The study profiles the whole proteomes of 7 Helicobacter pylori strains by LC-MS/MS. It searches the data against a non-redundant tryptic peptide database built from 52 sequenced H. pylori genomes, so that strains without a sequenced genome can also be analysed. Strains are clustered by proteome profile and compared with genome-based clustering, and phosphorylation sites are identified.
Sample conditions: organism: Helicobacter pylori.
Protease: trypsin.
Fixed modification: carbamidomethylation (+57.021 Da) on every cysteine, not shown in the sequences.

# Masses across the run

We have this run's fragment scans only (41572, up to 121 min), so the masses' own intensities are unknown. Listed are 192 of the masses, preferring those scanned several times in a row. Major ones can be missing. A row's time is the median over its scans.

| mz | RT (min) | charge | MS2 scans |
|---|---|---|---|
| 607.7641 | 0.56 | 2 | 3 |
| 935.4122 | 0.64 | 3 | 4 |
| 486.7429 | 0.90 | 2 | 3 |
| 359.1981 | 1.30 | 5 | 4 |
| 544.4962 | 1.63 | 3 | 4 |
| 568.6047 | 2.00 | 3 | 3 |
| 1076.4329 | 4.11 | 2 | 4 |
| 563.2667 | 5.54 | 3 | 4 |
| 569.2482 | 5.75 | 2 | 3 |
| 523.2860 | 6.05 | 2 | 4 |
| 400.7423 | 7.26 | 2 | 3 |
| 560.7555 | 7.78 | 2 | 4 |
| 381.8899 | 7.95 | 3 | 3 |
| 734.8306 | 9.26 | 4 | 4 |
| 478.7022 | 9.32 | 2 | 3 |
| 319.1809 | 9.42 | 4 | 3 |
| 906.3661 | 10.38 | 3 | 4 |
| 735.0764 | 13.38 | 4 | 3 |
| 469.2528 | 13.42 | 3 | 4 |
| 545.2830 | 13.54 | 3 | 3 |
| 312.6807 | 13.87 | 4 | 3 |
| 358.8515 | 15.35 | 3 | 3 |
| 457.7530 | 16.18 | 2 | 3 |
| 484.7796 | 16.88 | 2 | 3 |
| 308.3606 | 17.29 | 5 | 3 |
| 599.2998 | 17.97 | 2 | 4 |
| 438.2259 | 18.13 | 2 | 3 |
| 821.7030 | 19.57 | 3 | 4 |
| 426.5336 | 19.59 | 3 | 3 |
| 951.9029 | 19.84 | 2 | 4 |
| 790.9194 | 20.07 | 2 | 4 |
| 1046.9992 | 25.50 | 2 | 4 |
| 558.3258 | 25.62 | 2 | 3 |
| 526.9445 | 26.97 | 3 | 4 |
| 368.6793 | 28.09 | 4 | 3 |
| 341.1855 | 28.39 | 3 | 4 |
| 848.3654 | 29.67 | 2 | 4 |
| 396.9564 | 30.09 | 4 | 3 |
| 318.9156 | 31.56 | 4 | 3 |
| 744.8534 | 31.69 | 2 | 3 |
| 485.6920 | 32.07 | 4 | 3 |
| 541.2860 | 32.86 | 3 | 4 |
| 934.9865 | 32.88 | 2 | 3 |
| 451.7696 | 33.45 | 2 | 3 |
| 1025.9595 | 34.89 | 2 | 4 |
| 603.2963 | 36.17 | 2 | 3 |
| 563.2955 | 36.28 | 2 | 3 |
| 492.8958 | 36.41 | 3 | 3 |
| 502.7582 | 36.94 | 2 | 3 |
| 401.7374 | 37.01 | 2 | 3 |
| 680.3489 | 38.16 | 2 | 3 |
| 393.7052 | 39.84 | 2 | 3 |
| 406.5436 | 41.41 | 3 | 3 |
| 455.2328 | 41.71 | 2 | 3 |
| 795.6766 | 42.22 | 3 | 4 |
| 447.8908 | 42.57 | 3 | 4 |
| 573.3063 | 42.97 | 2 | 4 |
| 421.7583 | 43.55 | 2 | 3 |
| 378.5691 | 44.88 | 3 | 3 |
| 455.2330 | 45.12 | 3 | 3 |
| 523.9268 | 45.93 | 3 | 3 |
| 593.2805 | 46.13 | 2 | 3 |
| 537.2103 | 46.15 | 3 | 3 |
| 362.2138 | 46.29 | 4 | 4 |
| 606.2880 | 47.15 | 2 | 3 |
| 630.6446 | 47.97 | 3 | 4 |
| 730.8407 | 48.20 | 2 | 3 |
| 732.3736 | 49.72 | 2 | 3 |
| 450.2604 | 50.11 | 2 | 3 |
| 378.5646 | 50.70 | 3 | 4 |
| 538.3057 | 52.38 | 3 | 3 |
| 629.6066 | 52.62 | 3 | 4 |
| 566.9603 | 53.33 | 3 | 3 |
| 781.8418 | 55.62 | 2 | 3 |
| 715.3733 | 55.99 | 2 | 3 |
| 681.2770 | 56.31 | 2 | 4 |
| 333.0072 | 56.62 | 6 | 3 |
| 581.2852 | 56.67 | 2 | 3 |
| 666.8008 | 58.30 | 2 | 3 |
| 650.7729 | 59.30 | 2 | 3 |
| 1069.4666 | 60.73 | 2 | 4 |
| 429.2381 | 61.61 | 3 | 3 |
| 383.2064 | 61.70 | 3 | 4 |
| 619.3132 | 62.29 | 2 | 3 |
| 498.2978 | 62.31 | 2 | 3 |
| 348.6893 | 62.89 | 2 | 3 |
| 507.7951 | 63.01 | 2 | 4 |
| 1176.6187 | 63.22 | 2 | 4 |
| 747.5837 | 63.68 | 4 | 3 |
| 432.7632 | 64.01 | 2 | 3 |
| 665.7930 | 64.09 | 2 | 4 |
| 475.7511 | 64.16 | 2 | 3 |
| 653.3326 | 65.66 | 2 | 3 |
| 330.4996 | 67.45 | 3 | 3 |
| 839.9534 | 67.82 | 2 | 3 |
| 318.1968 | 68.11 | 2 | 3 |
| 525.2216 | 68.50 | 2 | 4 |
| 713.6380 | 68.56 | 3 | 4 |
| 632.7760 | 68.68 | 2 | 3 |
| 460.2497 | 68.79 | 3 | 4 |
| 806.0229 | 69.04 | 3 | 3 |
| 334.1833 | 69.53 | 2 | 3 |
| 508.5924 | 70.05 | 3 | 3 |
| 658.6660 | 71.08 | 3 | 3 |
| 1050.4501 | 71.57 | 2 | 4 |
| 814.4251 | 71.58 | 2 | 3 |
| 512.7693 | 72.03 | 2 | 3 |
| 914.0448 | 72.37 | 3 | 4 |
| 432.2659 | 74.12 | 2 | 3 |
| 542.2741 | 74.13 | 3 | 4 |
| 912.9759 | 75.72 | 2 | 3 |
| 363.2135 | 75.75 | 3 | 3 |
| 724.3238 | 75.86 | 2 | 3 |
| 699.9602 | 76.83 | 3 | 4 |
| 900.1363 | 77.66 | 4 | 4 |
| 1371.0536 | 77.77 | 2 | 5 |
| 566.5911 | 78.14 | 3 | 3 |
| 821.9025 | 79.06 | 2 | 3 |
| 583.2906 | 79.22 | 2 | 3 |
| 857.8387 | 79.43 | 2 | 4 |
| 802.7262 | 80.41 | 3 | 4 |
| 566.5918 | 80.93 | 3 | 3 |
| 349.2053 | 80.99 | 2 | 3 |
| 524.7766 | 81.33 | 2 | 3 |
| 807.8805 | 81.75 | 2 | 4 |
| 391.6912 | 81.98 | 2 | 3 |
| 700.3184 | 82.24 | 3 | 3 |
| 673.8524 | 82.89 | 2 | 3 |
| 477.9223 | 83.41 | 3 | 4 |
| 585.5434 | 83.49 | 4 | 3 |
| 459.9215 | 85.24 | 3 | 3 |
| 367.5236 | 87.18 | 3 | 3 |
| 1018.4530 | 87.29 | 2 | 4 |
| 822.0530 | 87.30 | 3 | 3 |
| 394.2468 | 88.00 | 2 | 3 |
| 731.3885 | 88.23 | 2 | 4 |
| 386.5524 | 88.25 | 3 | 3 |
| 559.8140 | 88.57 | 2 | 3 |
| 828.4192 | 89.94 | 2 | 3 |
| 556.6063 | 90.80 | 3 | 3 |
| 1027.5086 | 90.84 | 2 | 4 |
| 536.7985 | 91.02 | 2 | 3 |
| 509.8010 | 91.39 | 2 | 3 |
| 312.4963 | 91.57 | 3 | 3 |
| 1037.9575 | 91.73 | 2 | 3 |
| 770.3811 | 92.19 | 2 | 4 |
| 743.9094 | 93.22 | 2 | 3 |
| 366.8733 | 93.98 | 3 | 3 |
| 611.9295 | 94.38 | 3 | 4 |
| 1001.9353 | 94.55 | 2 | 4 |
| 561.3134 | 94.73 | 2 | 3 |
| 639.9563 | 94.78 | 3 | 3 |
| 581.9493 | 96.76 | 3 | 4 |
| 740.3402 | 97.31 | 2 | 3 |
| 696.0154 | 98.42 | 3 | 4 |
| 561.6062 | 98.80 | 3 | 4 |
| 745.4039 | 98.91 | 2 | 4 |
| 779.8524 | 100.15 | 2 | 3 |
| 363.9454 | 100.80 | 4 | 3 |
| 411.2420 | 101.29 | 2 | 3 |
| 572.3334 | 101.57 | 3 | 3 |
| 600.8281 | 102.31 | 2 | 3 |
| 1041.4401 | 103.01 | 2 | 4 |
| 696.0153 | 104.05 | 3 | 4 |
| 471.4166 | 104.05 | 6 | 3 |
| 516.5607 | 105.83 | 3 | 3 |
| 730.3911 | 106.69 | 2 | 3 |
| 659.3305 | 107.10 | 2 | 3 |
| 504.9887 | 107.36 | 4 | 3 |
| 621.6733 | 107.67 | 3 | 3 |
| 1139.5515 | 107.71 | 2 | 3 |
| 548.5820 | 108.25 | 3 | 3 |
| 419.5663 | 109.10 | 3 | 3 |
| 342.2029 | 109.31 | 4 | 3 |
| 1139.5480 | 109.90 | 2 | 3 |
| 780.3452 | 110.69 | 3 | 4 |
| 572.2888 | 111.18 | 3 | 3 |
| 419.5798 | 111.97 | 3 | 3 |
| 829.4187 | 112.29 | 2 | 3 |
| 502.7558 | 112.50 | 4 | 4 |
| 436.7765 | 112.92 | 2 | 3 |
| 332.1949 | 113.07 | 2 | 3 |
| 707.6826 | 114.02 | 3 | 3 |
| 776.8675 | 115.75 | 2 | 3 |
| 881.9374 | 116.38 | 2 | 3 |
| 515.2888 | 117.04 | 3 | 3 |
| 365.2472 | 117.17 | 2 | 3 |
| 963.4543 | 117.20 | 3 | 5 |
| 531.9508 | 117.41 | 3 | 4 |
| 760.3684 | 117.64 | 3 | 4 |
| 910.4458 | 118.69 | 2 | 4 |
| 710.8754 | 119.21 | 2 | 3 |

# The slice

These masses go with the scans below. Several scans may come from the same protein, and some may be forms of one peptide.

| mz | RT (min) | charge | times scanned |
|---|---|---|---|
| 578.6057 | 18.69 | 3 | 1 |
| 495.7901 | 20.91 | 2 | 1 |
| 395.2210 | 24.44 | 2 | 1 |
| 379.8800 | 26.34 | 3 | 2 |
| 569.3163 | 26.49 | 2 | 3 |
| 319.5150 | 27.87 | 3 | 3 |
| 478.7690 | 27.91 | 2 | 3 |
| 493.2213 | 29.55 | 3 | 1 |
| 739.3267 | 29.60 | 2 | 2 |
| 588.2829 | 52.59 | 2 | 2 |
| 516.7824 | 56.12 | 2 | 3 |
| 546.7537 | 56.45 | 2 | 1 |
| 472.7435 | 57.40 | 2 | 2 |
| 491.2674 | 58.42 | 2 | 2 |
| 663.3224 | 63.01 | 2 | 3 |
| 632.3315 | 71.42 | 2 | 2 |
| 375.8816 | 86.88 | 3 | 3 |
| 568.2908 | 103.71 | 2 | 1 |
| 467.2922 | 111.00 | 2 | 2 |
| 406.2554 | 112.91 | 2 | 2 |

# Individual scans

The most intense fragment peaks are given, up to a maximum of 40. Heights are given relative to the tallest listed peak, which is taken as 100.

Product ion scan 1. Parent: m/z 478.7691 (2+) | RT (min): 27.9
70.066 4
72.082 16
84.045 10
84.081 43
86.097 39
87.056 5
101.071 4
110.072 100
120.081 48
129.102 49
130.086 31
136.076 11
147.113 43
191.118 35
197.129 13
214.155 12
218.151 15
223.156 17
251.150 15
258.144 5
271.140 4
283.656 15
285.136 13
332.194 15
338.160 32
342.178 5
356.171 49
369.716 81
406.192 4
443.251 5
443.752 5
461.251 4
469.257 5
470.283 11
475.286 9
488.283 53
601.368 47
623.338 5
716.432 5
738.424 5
Peak identities:
147.11: y1 +K
218.15: y2 +A
332.19: y3 +N
488.28: y5 +GV
601.37: y6 +L
738.42: y7 +H
369.72: y7++
443.25: y8++ +F
356.17: b3 +AFH
469.26: b4 +L
129.10: y1-H2O
130.09: y1-NH3
338.16: b3-H2O
191.12: a2
223.16: HL-CO internal
251.15: HL internal
271.14: GVN internal
285.14: FH internal
342.18: GVNA internal
72.08: imm. V
84.08: imm. K-NH3
86.10: imm. L/I
87.06: imm. N
110.07: imm. H
120.08: imm. F
443.75: y8++ iso1
Match: AFHLGVNAK
Certainty: almost certain, 99%
Other candidates: none found

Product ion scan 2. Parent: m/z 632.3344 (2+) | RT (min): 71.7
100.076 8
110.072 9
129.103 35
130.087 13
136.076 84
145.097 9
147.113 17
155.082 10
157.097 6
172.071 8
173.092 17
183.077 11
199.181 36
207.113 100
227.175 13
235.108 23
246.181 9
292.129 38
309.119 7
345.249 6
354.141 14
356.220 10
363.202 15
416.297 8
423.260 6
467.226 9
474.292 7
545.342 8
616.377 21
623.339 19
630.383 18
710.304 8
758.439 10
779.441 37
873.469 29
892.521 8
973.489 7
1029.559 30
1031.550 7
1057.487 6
Peak identities:
147.11: y1 +K
416.30: y3 +LR
545.34: y4 +E
616.38: y5 +A
779.44: y6 +Y
892.52: y7 +L
129.10: y1-H2O
130.09: y1-NH3
183.08: b2-H2O
354.14: b4-H2O
467.23: b5-H2O
173.09: a2
623.34: parent-H2O++
136.08: imm. Y
Match: EAGNLYAELRK
Certainty: highly likely, 90%
Other candidates: none found

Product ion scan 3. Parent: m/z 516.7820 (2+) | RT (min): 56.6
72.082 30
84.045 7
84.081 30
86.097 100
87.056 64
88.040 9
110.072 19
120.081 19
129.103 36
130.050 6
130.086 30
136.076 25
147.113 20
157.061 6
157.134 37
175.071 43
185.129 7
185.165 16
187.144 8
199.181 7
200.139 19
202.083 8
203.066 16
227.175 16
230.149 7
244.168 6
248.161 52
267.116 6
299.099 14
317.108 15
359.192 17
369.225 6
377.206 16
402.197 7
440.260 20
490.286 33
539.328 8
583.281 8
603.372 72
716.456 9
Peak identities:
147.11: y1 +K
248.16: y2 +T
377.21: y3 +E
490.29: y4 +L
603.37: y5 +I
716.46: y6 +I
203.07: b2 +DS
317.11: b3 +N
129.10: y1-H2O
130.09: y1-NH3
230.15: y2-H2O
359.19: y3-H2O
299.10: b3-H2O
88.04: a1
175.07: a2
199.18: II-CO internal
202.08: SN internal
227.18: II internal
84.05: imm. E-H2O
84.08: imm. K-NH3
86.10: imm. L/I
87.06: imm. N
Match: DSNIILETK
Certainty: almost certain, 99%
Other candidates: none found

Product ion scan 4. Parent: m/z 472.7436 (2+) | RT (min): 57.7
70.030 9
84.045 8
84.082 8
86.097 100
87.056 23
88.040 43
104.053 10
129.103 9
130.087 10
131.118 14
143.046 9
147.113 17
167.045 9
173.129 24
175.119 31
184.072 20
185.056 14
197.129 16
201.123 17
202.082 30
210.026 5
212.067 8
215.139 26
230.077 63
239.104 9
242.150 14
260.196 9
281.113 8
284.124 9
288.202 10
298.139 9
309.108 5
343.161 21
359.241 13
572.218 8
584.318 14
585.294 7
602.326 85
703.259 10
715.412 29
Peak identities:
175.12: y1 +R
288.20: y2 +L
359.24: y3 +A
602.33: y5 +EN
715.41: y6 +L
230.08: b2 +ND
343.16: b3 +L
584.32: y5-H2O
585.29: y5-NH3
212.07: b2-H2O
87.06: a1
202.08: a2
84.05: imm. E-H2O
86.10: imm. L/I
88.04: imm. D
Match: NDLENALR
Certainty: almost certain, 98%
Other candidates: none found

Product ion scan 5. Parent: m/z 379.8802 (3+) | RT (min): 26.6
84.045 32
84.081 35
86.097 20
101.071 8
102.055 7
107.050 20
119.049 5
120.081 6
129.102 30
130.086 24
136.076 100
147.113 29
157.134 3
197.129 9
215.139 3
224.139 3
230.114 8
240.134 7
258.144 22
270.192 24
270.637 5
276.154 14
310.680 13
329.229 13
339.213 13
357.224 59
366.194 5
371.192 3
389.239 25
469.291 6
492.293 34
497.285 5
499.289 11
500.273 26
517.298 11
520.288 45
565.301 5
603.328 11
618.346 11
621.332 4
Peak identities:
147.11: y1 +K
276.15: y2 +E
389.24: y3 +L
517.30: y4 +Q
618.35: y5 +T
270.19: b2 +RL
357.22: b3 +S
520.29: b4 +Y
621.33: b5 +T
129.10: y1-H2O
130.09: y1-NH3
258.14: y2-H2O
499.29: y4-H2O
500.27: y4-NH3
339.21: b3-H2O
603.33: b5-H2O
366.19: b6-H2O++
329.23: a3
492.29: a4
230.11: TQ internal
371.19: QLE internal
84.05: imm. E-H2O
84.08: imm. K-NH3
86.10: imm. L/I
101.07: imm. Q
102.06: imm. E
136.08: imm. Y
Match: RLSYTQLEK
Certainty: almost certain, 99%
Other candidates: none found

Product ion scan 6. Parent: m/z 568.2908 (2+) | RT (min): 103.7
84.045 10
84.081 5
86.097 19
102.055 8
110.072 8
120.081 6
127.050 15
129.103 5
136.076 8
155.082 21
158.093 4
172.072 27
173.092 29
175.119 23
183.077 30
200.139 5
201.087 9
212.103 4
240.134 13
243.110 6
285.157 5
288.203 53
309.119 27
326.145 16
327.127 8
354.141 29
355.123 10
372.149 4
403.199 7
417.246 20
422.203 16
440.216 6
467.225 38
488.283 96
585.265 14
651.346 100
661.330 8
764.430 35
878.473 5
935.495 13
Against scan 2, the neutral mass is about 128.09 Da lighter. Moved by the same mass: scan 2's y3 to 288.20 (y2 here), y4 to 417.25 (y3 here), y5 to 488.28 (y4 here), y6 to 651.35 (y5 here), y7 to 764.43 (y6 here).
Peak identities:
175.12: y1 +R
288.20: y2 +L
417.25: y3 +E
488.28: y4 +A
651.35: y5 +Y
764.43: y6 +L
878.47: y7 +N
935.50: y8 +G
201.09: b2 +EA
372.15: b4 +GN
158.09: y1-NH3
183.08: b2-H2O
354.14: b4-H2O
355.12: b4-NH3
467.23: b5-H2O
102.06: a1
173.09: a2
172.07: GN internal
243.11: AGN internal
285.16: GNL internal
84.05: imm. E-H2O
86.10: imm. L/I
136.08: imm. Y
Match: EAGNLYAELR
Certainty: almost certain, 99%
Other candidates: none found

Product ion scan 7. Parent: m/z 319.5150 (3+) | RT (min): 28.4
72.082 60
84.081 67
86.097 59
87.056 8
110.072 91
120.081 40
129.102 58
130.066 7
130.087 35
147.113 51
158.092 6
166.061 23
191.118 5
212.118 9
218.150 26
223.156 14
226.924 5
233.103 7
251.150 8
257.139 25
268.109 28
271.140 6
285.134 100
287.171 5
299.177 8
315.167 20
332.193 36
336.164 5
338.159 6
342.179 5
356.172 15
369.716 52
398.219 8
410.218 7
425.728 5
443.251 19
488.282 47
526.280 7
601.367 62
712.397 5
Same neutral mass as scan 1, in a different charge state and at about the same time. Recurring here: scan 1's b3, y1, y2, y3, y5, y6, y7++ and y8++.
Peak identities:
147.11: y1 +K
218.15: y2 +A
332.19: y3 +N
488.28: y5 +GV
601.37: y6 +L
369.72: y7++ +H
443.25: y8++ +F
356.17: b3 +AFH
526.28: b5 +LG
129.10: y1-H2O
130.09: y1-NH3
315.17: y3-NH3
338.16: b3-H2O
191.12: a2
223.16: HL-CO internal
251.15: HL internal
257.14: FH-CO internal
271.14: GVN internal
285.13: FH internal
342.18: GVNA internal
398.22: FHL internal
72.08: imm. V
84.08: imm. K-NH3
86.10: imm. L/I
87.06: imm. N
110.07: imm. H
120.08: imm. F
Match: AFHLGVNAK
Certainty: almost certain, 99%
Other candidates: none found

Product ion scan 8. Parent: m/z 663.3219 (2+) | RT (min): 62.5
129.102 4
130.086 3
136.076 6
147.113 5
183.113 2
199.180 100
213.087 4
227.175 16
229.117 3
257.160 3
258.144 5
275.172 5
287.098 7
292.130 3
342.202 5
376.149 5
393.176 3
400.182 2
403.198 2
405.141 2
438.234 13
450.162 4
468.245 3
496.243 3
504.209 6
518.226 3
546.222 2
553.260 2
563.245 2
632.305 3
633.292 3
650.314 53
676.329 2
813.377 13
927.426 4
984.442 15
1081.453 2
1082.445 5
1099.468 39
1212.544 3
Peak identities:
147.11: y1 +K
275.17: y2 +Q
438.23: y3 +Y
553.26: y4 +D
650.31: y5 +P
813.38: y6 +Y
927.43: y7 +N
984.44: y8 +G
1099.47: y9 +D
1212.54: y10 +I
227.18: b2 +LI
342.20: b3 +D
676.33: b6 +GNY
129.10: y1-H2O
130.09: y1-NH3
257.16: y2-H2O
258.14: y2-NH3
632.31: y5-H2O
633.29: y5-NH3
1081.45: y9-H2O
1082.45: y9-NH3
496.24: b5-NH3
199.18: a2
213.09: PD internal
229.12: ID internal
287.10: DGN internal
292.13: YQ internal
376.15: YPD internal
400.18: IDGN internal
450.16: DGNY internal
504.21: PDYQ internal
136.08: imm. Y
Match: LIDGNYPDYQK
Certainty: almost certain, 99%
Other candidates: none found

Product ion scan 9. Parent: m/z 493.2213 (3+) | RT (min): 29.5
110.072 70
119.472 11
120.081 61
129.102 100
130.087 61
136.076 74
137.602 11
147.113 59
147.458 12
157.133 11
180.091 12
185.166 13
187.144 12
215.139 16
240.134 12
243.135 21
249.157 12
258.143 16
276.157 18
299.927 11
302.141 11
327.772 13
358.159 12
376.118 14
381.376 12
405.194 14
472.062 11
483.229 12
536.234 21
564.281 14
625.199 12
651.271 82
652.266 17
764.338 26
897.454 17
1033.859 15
Peak identities:
147.11: y1 +K
276.16: y2 +E
405.19: y3 +E
536.23: y4 +M
651.27: y5 +D
764.34: y6 +L
243.14: b2 +IE
358.16: b3 +D
129.10: y1-H2O
130.09: y1-NH3
258.14: y2-H2O
215.14: a2
376.12: DME internal
Match: IEDNNQLDMEEK
Certainty: almost certain, 99%
Other candidates: none found

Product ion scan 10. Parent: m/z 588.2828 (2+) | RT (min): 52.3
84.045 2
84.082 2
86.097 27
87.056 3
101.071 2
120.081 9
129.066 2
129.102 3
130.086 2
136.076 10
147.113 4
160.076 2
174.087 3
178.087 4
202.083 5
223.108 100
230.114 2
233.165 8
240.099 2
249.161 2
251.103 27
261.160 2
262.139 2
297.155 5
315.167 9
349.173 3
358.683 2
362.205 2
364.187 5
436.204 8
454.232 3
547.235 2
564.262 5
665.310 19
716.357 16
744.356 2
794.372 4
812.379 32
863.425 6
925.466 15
Peak identities:
147.11: y1 +K
262.14: y2 +D
349.17: y3 +S
436.20: y4 +S
564.26: y5 +Q
665.31: y6 +T
812.38: y7 +F
925.47: y8 +I
251.10: b2 +SY
364.19: b3 +I
129.10: y1-H2O
130.09: y1-NH3
547.24: y5-NH3
794.37: y7-H2O
454.23: y8-H2O++
223.11: a2
230.11: TQ internal
233.17: IF-CO internal
261.16: IF internal
362.21: IFT internal
84.05: imm. Q-NH3
84.08: imm. K-NH3
86.10: imm. L/I
101.07: imm. Q
120.08: imm. F
136.08: imm. Y
Match: SYIFTQSSDK
Certainty: almost certain, 99%
Other candidates: none found

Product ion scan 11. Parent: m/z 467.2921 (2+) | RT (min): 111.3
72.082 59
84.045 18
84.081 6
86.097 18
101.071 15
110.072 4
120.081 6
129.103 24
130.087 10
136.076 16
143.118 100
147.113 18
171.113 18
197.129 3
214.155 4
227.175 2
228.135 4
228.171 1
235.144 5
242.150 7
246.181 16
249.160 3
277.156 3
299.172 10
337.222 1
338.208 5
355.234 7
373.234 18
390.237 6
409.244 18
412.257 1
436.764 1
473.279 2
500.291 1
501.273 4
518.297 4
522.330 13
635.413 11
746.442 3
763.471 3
Peak identities:
147.11: y1 +K
246.18: y2 +V
409.24: y3 +Y
522.33: y4 +L
635.41: y5 +L
763.47: y6 +Q
171.11: b2 +AV
299.17: b3 +Q
412.26: b4 +L
129.10: y1-H2O
130.09: y1-NH3
228.17: y2-H2O
746.44: y6-NH3
143.12: a2
214.16: QL-CO internal
227.18: LL internal
228.14: VQ internal
242.15: QL internal
249.16: LY-CO internal
277.16: LY internal
355.23: QLL internal
390.24: LLY internal
518.30: QLLY internal
72.08: imm. V
84.05: imm. Q-NH3
84.08: imm. K-NH3
86.10: imm. L/I
101.07: imm. Q
136.08: imm. Y
Match: AVQLLYVK
Certainty: almost certain, 99%
Other candidates: none found

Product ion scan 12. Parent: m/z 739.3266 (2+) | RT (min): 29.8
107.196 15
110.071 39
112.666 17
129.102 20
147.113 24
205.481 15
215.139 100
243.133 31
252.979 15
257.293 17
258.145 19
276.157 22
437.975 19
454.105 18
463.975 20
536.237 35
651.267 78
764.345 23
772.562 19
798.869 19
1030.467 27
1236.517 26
Same neutral mass as scan 9, in a different charge state and at about the same time. The peaks in common include that scan's b2, y1, y2, y4, y5 and y6.
Peak identities:
147.11: y1 +K
276.16: y2 +E
536.24: y4 +ME
651.27: y5 +D
764.35: y6 +L
243.13: b2 +IE
129.10: y1-H2O
258.15: y2-H2O
215.14: a2
Match: IEDNNQLDMEEK
Certainty: almost certain, 99%
Other candidates: none found

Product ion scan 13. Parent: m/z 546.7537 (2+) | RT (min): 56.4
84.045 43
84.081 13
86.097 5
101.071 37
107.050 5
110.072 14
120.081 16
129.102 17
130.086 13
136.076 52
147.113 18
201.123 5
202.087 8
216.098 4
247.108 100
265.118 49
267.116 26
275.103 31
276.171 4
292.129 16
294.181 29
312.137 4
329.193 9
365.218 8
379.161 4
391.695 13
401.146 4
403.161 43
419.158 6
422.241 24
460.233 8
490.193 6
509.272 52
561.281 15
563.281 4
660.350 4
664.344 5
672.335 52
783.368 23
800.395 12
Peak identities:
147.11: y1 +K
294.18: y2 +F
365.22: y3 +A
422.24: y4 +G
509.27: y5 +S
672.34: y6 +Y
800.40: y7 +Q
129.10: y1-H2O
130.09: y1-NH3
276.17: y2-H2O
783.37: y7-NH3
391.70: y7-H2O++
275.10: b2-H2O
403.16: b3-H2O
265.12: a2
216.10: SGA internal
292.13: YQ internal
379.16: QYS internal
84.05: imm. E-H2O
84.08: imm. K-NH3
101.07: imm. Q
120.08: imm. F
136.08: imm. Y
Match: EYQYSGAFK
Certainty: almost certain, 99%
Other candidates: none found

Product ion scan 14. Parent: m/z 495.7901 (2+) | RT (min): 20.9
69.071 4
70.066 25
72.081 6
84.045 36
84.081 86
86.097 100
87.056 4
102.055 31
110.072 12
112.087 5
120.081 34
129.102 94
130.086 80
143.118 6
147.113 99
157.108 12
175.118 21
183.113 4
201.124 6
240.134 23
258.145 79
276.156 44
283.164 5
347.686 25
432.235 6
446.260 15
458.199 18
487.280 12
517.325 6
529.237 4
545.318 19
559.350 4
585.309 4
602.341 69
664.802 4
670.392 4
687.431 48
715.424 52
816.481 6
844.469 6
Peak identities:
147.11: y1 +K
276.16: y2 +E
446.26: y4 +GI
559.35: y5 +I
432.24: b3 +RQF
545.32: b4 +I
602.34: b5 +G
715.42: b6 +I
844.47: b7 +E
129.10: y1-H2O
130.09: y1-NH3
258.15: y2-H2O
585.31: b5-NH3
517.33: a4
687.43: a6
487.28: parent-NH3++
84.05: imm. E-H2O
84.08: imm. K-NH3
86.10: imm. L/I
102.06: imm. E
112.09: imm. R-NH3
120.08: imm. F
Match: RQFIGIEK
Certainty: almost certain, 99%
Other candidates: none found

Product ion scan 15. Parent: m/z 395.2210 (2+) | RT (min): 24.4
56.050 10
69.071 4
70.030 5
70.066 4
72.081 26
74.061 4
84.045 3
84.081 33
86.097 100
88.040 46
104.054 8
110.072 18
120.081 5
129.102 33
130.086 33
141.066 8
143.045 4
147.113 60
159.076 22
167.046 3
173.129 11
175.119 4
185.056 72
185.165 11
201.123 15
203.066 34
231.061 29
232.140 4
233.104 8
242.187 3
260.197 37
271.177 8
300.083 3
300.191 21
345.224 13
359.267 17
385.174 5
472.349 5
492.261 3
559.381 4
Peak identities:
147.11: y1 +K
260.20: y2 +I
359.27: y3 +V
472.35: y4 +L
559.38: y5 +S
231.06: b2 +DD
129.10: y1-H2O
130.09: y1-NH3
242.19: y2-H2O
300.08: b3-H2O
88.04: a1
203.07: a2
173.13: SL-CO internal
201.12: SL internal
300.19: SLV internal
72.08: imm. V
84.08: imm. K-NH3
86.10: imm. L/I
Match: DDSLVIK
Certainty: almost certain, 99%
Other candidates: none found

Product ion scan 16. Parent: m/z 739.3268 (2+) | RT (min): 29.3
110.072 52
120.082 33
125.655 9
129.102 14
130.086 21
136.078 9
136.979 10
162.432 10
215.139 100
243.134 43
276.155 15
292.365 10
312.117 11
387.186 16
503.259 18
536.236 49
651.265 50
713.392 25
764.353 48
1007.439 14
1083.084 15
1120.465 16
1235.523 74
The same precursor as scan 12. Shared peaks include scan 12's b2, y2, y4, y5 and y6.
Peak identities:
276.16: y2 +EK
536.24: y4 +ME
651.27: y5 +D
764.35: y6 +L
1235.52: y10
243.13: b2 +IE
129.10: y1-H2O
130.09: y1-NH3
387.19: y3-H2O
215.14: a2
Match: IEDNNQLDMEEK
Certainty: highly likely, 90%
Other candidates: none found

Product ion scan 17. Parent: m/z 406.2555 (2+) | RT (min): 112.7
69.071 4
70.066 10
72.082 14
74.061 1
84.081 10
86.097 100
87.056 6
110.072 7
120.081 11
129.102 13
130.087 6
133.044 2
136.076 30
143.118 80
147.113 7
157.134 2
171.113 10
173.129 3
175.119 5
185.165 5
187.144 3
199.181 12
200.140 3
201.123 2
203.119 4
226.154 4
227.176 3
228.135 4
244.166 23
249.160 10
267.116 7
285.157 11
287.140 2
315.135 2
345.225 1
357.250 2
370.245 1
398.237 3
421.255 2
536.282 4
Peak identities:
147.11: y1 +K
244.17: y2 +P
357.25: y3 +L
171.11: b2 +GL
228.14: b3 +G
129.10: y1-H2O
130.09: y1-NH3
226.15: y2-H2O
143.12: a2
200.14: a3
285.16: GLN internal
398.24: LGLN internal
70.07: imm. P
84.08: imm. K-NH3
86.10: imm. L/I
87.06: imm. N
Match: GLGLNLPK
Certainty: highly likely, 95%
Other candidates: none found

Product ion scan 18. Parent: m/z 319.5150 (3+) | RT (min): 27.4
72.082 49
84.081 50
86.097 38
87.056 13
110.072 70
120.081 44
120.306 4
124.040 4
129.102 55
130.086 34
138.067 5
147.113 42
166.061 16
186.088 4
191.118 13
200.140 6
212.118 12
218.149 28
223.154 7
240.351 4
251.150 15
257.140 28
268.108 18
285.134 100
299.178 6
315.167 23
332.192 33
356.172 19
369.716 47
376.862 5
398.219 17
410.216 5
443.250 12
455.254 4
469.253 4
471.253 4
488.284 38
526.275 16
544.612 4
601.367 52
The same precursor as scan 7. Recurring here: that scan's b5, y1, y2, y3, y5, y6, y7++ and y8++.
Peak identities:
147.11: y1 +K
218.15: y2 +A
332.19: y3 +N
488.28: y5 +GV
601.37: y6 +L
369.72: y7++ +H
443.25: y8++ +F
356.17: b3 +AFH
469.25: b4 +L
526.28: b5 +G
129.10: y1-H2O
130.09: y1-NH3
200.14: y2-H2O
315.17: y3-NH3
471.25: y5-NH3
191.12: a2
186.09: NA internal
223.15: HL-CO internal
251.15: HL internal
257.14: FH-CO internal
285.13: FH internal
398.22: FHL internal
72.08: imm. V
84.08: imm. K-NH3
86.10: imm. L/I
87.06: imm. N
110.07: imm. H
120.08: imm. F
Match: AFHLGVNAK
Certainty: almost certain, 99%
Other candidates: none found

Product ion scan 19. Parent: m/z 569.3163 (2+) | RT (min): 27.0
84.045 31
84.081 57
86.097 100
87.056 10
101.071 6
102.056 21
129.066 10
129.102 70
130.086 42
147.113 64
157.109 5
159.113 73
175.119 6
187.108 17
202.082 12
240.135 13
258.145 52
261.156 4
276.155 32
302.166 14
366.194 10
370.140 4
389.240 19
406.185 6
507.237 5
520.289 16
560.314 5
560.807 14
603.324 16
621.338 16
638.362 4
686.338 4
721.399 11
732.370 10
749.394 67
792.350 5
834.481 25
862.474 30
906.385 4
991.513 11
The same neutral mass as scan 5, in a different charge state and at about the same time. The peaks in common include that scan's b4, b5, y1, y2 and y3.
Peak identities:
147.11: y1 +K
276.16: y2 +E
389.24: y3 +L
520.29: b4
621.34: b5 +T
749.39: b6 +Q
862.47: b7 +L
991.51: b8 +E
129.10: y1-H2O
130.09: y1-NH3
258.15: y2-H2O
603.32: b5-H2O
302.17: b5-H2O++
732.37: b6-NH3
366.19: b6-H2O++
721.40: a6
834.48: a7
560.31: parent-H2O++
560.81: parent-NH3++
84.05: imm. E-H2O
84.08: imm. K-NH3
86.10: imm. L/I
101.07: imm. Q
102.06: imm. E
Match: RLSYTQLEK
Certainty: almost certain, 99%
Other candidates: none found

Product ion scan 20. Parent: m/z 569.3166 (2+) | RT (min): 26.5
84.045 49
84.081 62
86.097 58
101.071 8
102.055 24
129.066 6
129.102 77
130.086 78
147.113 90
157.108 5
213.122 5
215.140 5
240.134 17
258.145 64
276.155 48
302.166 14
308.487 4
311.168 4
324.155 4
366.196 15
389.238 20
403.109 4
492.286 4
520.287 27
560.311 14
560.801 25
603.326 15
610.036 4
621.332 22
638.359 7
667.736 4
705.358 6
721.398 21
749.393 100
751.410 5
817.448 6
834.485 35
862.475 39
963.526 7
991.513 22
The same neutral mass as scan 5, at another charge and at about the same time. The peaks in common include that scan's b4, b5, y1, y2 and y3.
Peak identities:
147.11: y1 +K
276.16: y2 +E
389.24: y3 +L
520.29: b4
621.33: b5 +T
311.17: b5++
749.39: b6 +Q
862.48: b7 +L
991.51: b8 +E
129.10: y1-H2O
130.09: y1-NH3
258.15: y2-H2O
603.33: b5-H2O
302.17: b5-H2O++
366.20: b6-H2O++
721.40: a6
834.49: a7
963.53: a8
560.31: parent-H2O++
560.80: parent-NH3++
84.05: imm. E-H2O
84.08: imm. K-NH3
86.10: imm. L/I
101.07: imm. Q
102.06: imm. E
Match: RLSYTQLEK
Certainty: almost certain, 99%
Other candidates: none found

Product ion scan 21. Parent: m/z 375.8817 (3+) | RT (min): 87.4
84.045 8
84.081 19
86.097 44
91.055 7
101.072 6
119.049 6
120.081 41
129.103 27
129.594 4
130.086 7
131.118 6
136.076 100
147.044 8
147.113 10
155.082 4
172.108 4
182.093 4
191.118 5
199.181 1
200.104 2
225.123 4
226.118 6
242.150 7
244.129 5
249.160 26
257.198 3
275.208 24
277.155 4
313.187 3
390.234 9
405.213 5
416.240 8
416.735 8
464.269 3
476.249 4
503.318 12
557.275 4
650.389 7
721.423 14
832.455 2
Peak identities:
147.11: y1 +K
275.21: y2 +K
390.23: y3 +D
503.32: y4 +L
650.39: y5 +F
721.42: y6 +A
277.16: b2 +YL
405.21: b3 +Q
476.25: b4 +A
129.10: y1-H2O
130.09: y1-NH3
257.20: y2-H2O
129.59: y2-NH3++
832.46: y7-NH3
416.24: y7-H2O++
416.74: y7-NH3++
249.16: a2
172.11: QA-CO internal
200.10: QA internal
242.15: LQ internal
244.13: DK internal
313.19: LQA internal
84.05: imm. Q-NH3
84.08: imm. K-NH3
86.10: imm. L/I
101.07: imm. Q
120.08: imm. F
136.08: imm. Y
Match: YLQAFLDKK
Certainty: almost certain, 99%
Other candidates: none found

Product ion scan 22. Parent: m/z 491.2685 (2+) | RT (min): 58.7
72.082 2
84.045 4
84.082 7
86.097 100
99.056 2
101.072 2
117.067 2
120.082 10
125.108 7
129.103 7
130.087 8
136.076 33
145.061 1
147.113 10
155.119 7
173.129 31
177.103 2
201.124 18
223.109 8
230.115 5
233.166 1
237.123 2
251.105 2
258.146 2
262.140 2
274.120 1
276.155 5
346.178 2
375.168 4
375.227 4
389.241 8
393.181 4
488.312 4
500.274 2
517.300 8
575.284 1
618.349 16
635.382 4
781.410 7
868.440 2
Against scan 19, the neutral mass is about 156.10 Da lighter. Shared peaks include scan 19's y1, y2 and y3.
Peak identities:
147.11: y1 +K
276.16: y2 +E
389.24: y3 +L
517.30: y4 +Q
618.35: y5 +T
781.41: y6 +Y
868.44: y7 +S
201.12: b2 +LS
129.10: y1-H2O
130.09: y1-NH3
258.15: y2-H2O
500.27: y4-NH3
346.18: b3-H2O
575.28: b5-H2O
173.13: a2
223.11: SY-CO internal
230.12: TQ internal
251.11: SY internal
375.17: YTQ-H2O internal
393.18: YTQ internal
84.05: imm. E-H2O
84.08: imm. K-NH3
86.10: imm. L/I
101.07: imm. Q
136.08: imm. Y
Match: LSYTQLEK
Certainty: almost certain, 99%
Other candidates: none found

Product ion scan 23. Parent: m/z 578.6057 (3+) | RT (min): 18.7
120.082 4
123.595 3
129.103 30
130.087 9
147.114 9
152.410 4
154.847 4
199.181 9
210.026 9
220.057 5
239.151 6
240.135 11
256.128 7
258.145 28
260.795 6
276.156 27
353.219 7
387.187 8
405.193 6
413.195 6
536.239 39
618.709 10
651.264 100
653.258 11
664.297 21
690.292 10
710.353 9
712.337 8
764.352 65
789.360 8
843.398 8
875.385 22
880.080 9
Against scan 9, the neutral mass is about 256.15 Da heavier. Recurring here: scan 9's y1, y2, y3, y4, y5 and y6.
Peak identities:
147.11: y1 +K
276.16: y2 +E
405.19: y3 +E
536.24: y4 +M
651.26: y5 +D
764.35: y6 +L
129.10: y1-H2O
130.09: y1-NH3
258.15: y2-H2O
387.19: y3-H2O
875.39: y7-NH3
239.15: b2-H2O
240.14: b2-NH3
353.22: b3-NH3
710.35: b6-H2O
413.20: b7-NH3++
Match: QKIEDNNQLDMEEK
Certainty: highly likely, 90%
Other candidates: none found

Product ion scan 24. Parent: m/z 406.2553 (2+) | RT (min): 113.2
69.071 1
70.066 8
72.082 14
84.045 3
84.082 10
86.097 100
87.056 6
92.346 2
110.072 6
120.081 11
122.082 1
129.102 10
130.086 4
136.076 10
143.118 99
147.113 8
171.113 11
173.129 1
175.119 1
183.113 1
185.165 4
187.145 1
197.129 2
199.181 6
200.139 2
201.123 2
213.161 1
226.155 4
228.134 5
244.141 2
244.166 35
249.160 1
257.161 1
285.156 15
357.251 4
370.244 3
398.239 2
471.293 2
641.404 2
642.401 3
Same precursor as scan 17. The peaks in common include that scan's b2, b3, y1, y2 and y3.
Peak identities:
147.11: y1 +K
244.17: y2 +P
357.25: y3 +L
471.29: y4 +N
641.40: y6 +GL
171.11: b2 +GL
228.13: b3 +G
129.10: y1-H2O
130.09: y1-NH3
226.16: y2-H2O
143.12: a2
200.14: a3
285.16: GLN internal
398.24: LGLN internal
70.07: imm. P
84.08: imm. K-NH3
86.10: imm. L/I
87.06: imm. N
Match: GLGLNLPK
Certainty: almost certain, 99%
Other candidates: none found

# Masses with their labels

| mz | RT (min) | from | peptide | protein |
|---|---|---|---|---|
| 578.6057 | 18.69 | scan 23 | QKIEDNNQLDMEEK | Arginine decarboxylase (A0A1Q2SC90) |
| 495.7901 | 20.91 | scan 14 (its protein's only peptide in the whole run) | RQFIGIEK | Methyltransferase (A0AAE7P6P9) (rests on one peptide) |
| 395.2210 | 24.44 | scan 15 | DDSLVIK | a variant or close relative of dnaN |
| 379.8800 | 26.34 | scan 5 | RLSYTQLEK | dnaN |
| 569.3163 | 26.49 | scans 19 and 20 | RLSYTQLEK | dnaN |
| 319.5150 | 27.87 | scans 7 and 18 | AFHLGVNAK | dnaN |
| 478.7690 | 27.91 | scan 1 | AFHLGVNAK | dnaN |
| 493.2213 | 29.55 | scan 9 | IEDNNQLDMEEK | Arginine decarboxylase (A0A1Q2SC90) |
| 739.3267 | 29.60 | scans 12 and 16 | IEDNNQLDMEEK | Arginine decarboxylase (A0A1Q2SC90) |
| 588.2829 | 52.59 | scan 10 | SYIFTQSSDK | dnaN |
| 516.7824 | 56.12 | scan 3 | DSNIILETK | dnaN |
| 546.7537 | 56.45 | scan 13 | EYQYSGAFK | Arginine decarboxylase (A0A1Q2SC90) |
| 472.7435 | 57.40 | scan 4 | NDLENALR | dnaN |
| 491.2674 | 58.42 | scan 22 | LSYTQLEK | dnaN |
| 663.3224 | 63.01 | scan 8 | LIDGNYPDYQK | dnaN |
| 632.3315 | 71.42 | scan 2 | EAGNLYAELRK | Arginine decarboxylase (A0A1Q2SC90) |
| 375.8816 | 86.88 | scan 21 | YLQAFLDKK | dnaN |
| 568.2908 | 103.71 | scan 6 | EAGNLYAELR | Arginine decarboxylase (A0A1Q2SC90) |
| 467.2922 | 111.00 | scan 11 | AVQLLYVK | Arginine decarboxylase (A0A1Q2SC90) |
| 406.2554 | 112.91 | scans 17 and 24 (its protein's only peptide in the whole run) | GLGLNLPK | 16S rRNA (Guanine(966)-N(2))-methyltransferase RsmD (A0AB36KCH6) (rests on one peptide) |

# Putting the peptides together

- Scans 1, 3, 4, 5, 7, 8, 10, 15, 18, 19, 20, 21 and 22: 9 peptides of Beta sliding clamp (dnaN, O25242) or of its close relatives.
- Scans 2, 6, 9, 11, 12, 13, 16 and 23: 6 peptides of Arginine decarboxylase (B0X69_01055, A0A1Q2SC90). These scans cover residues 75-83, 254-264, 421-428 and 581-594 of its 615 residues.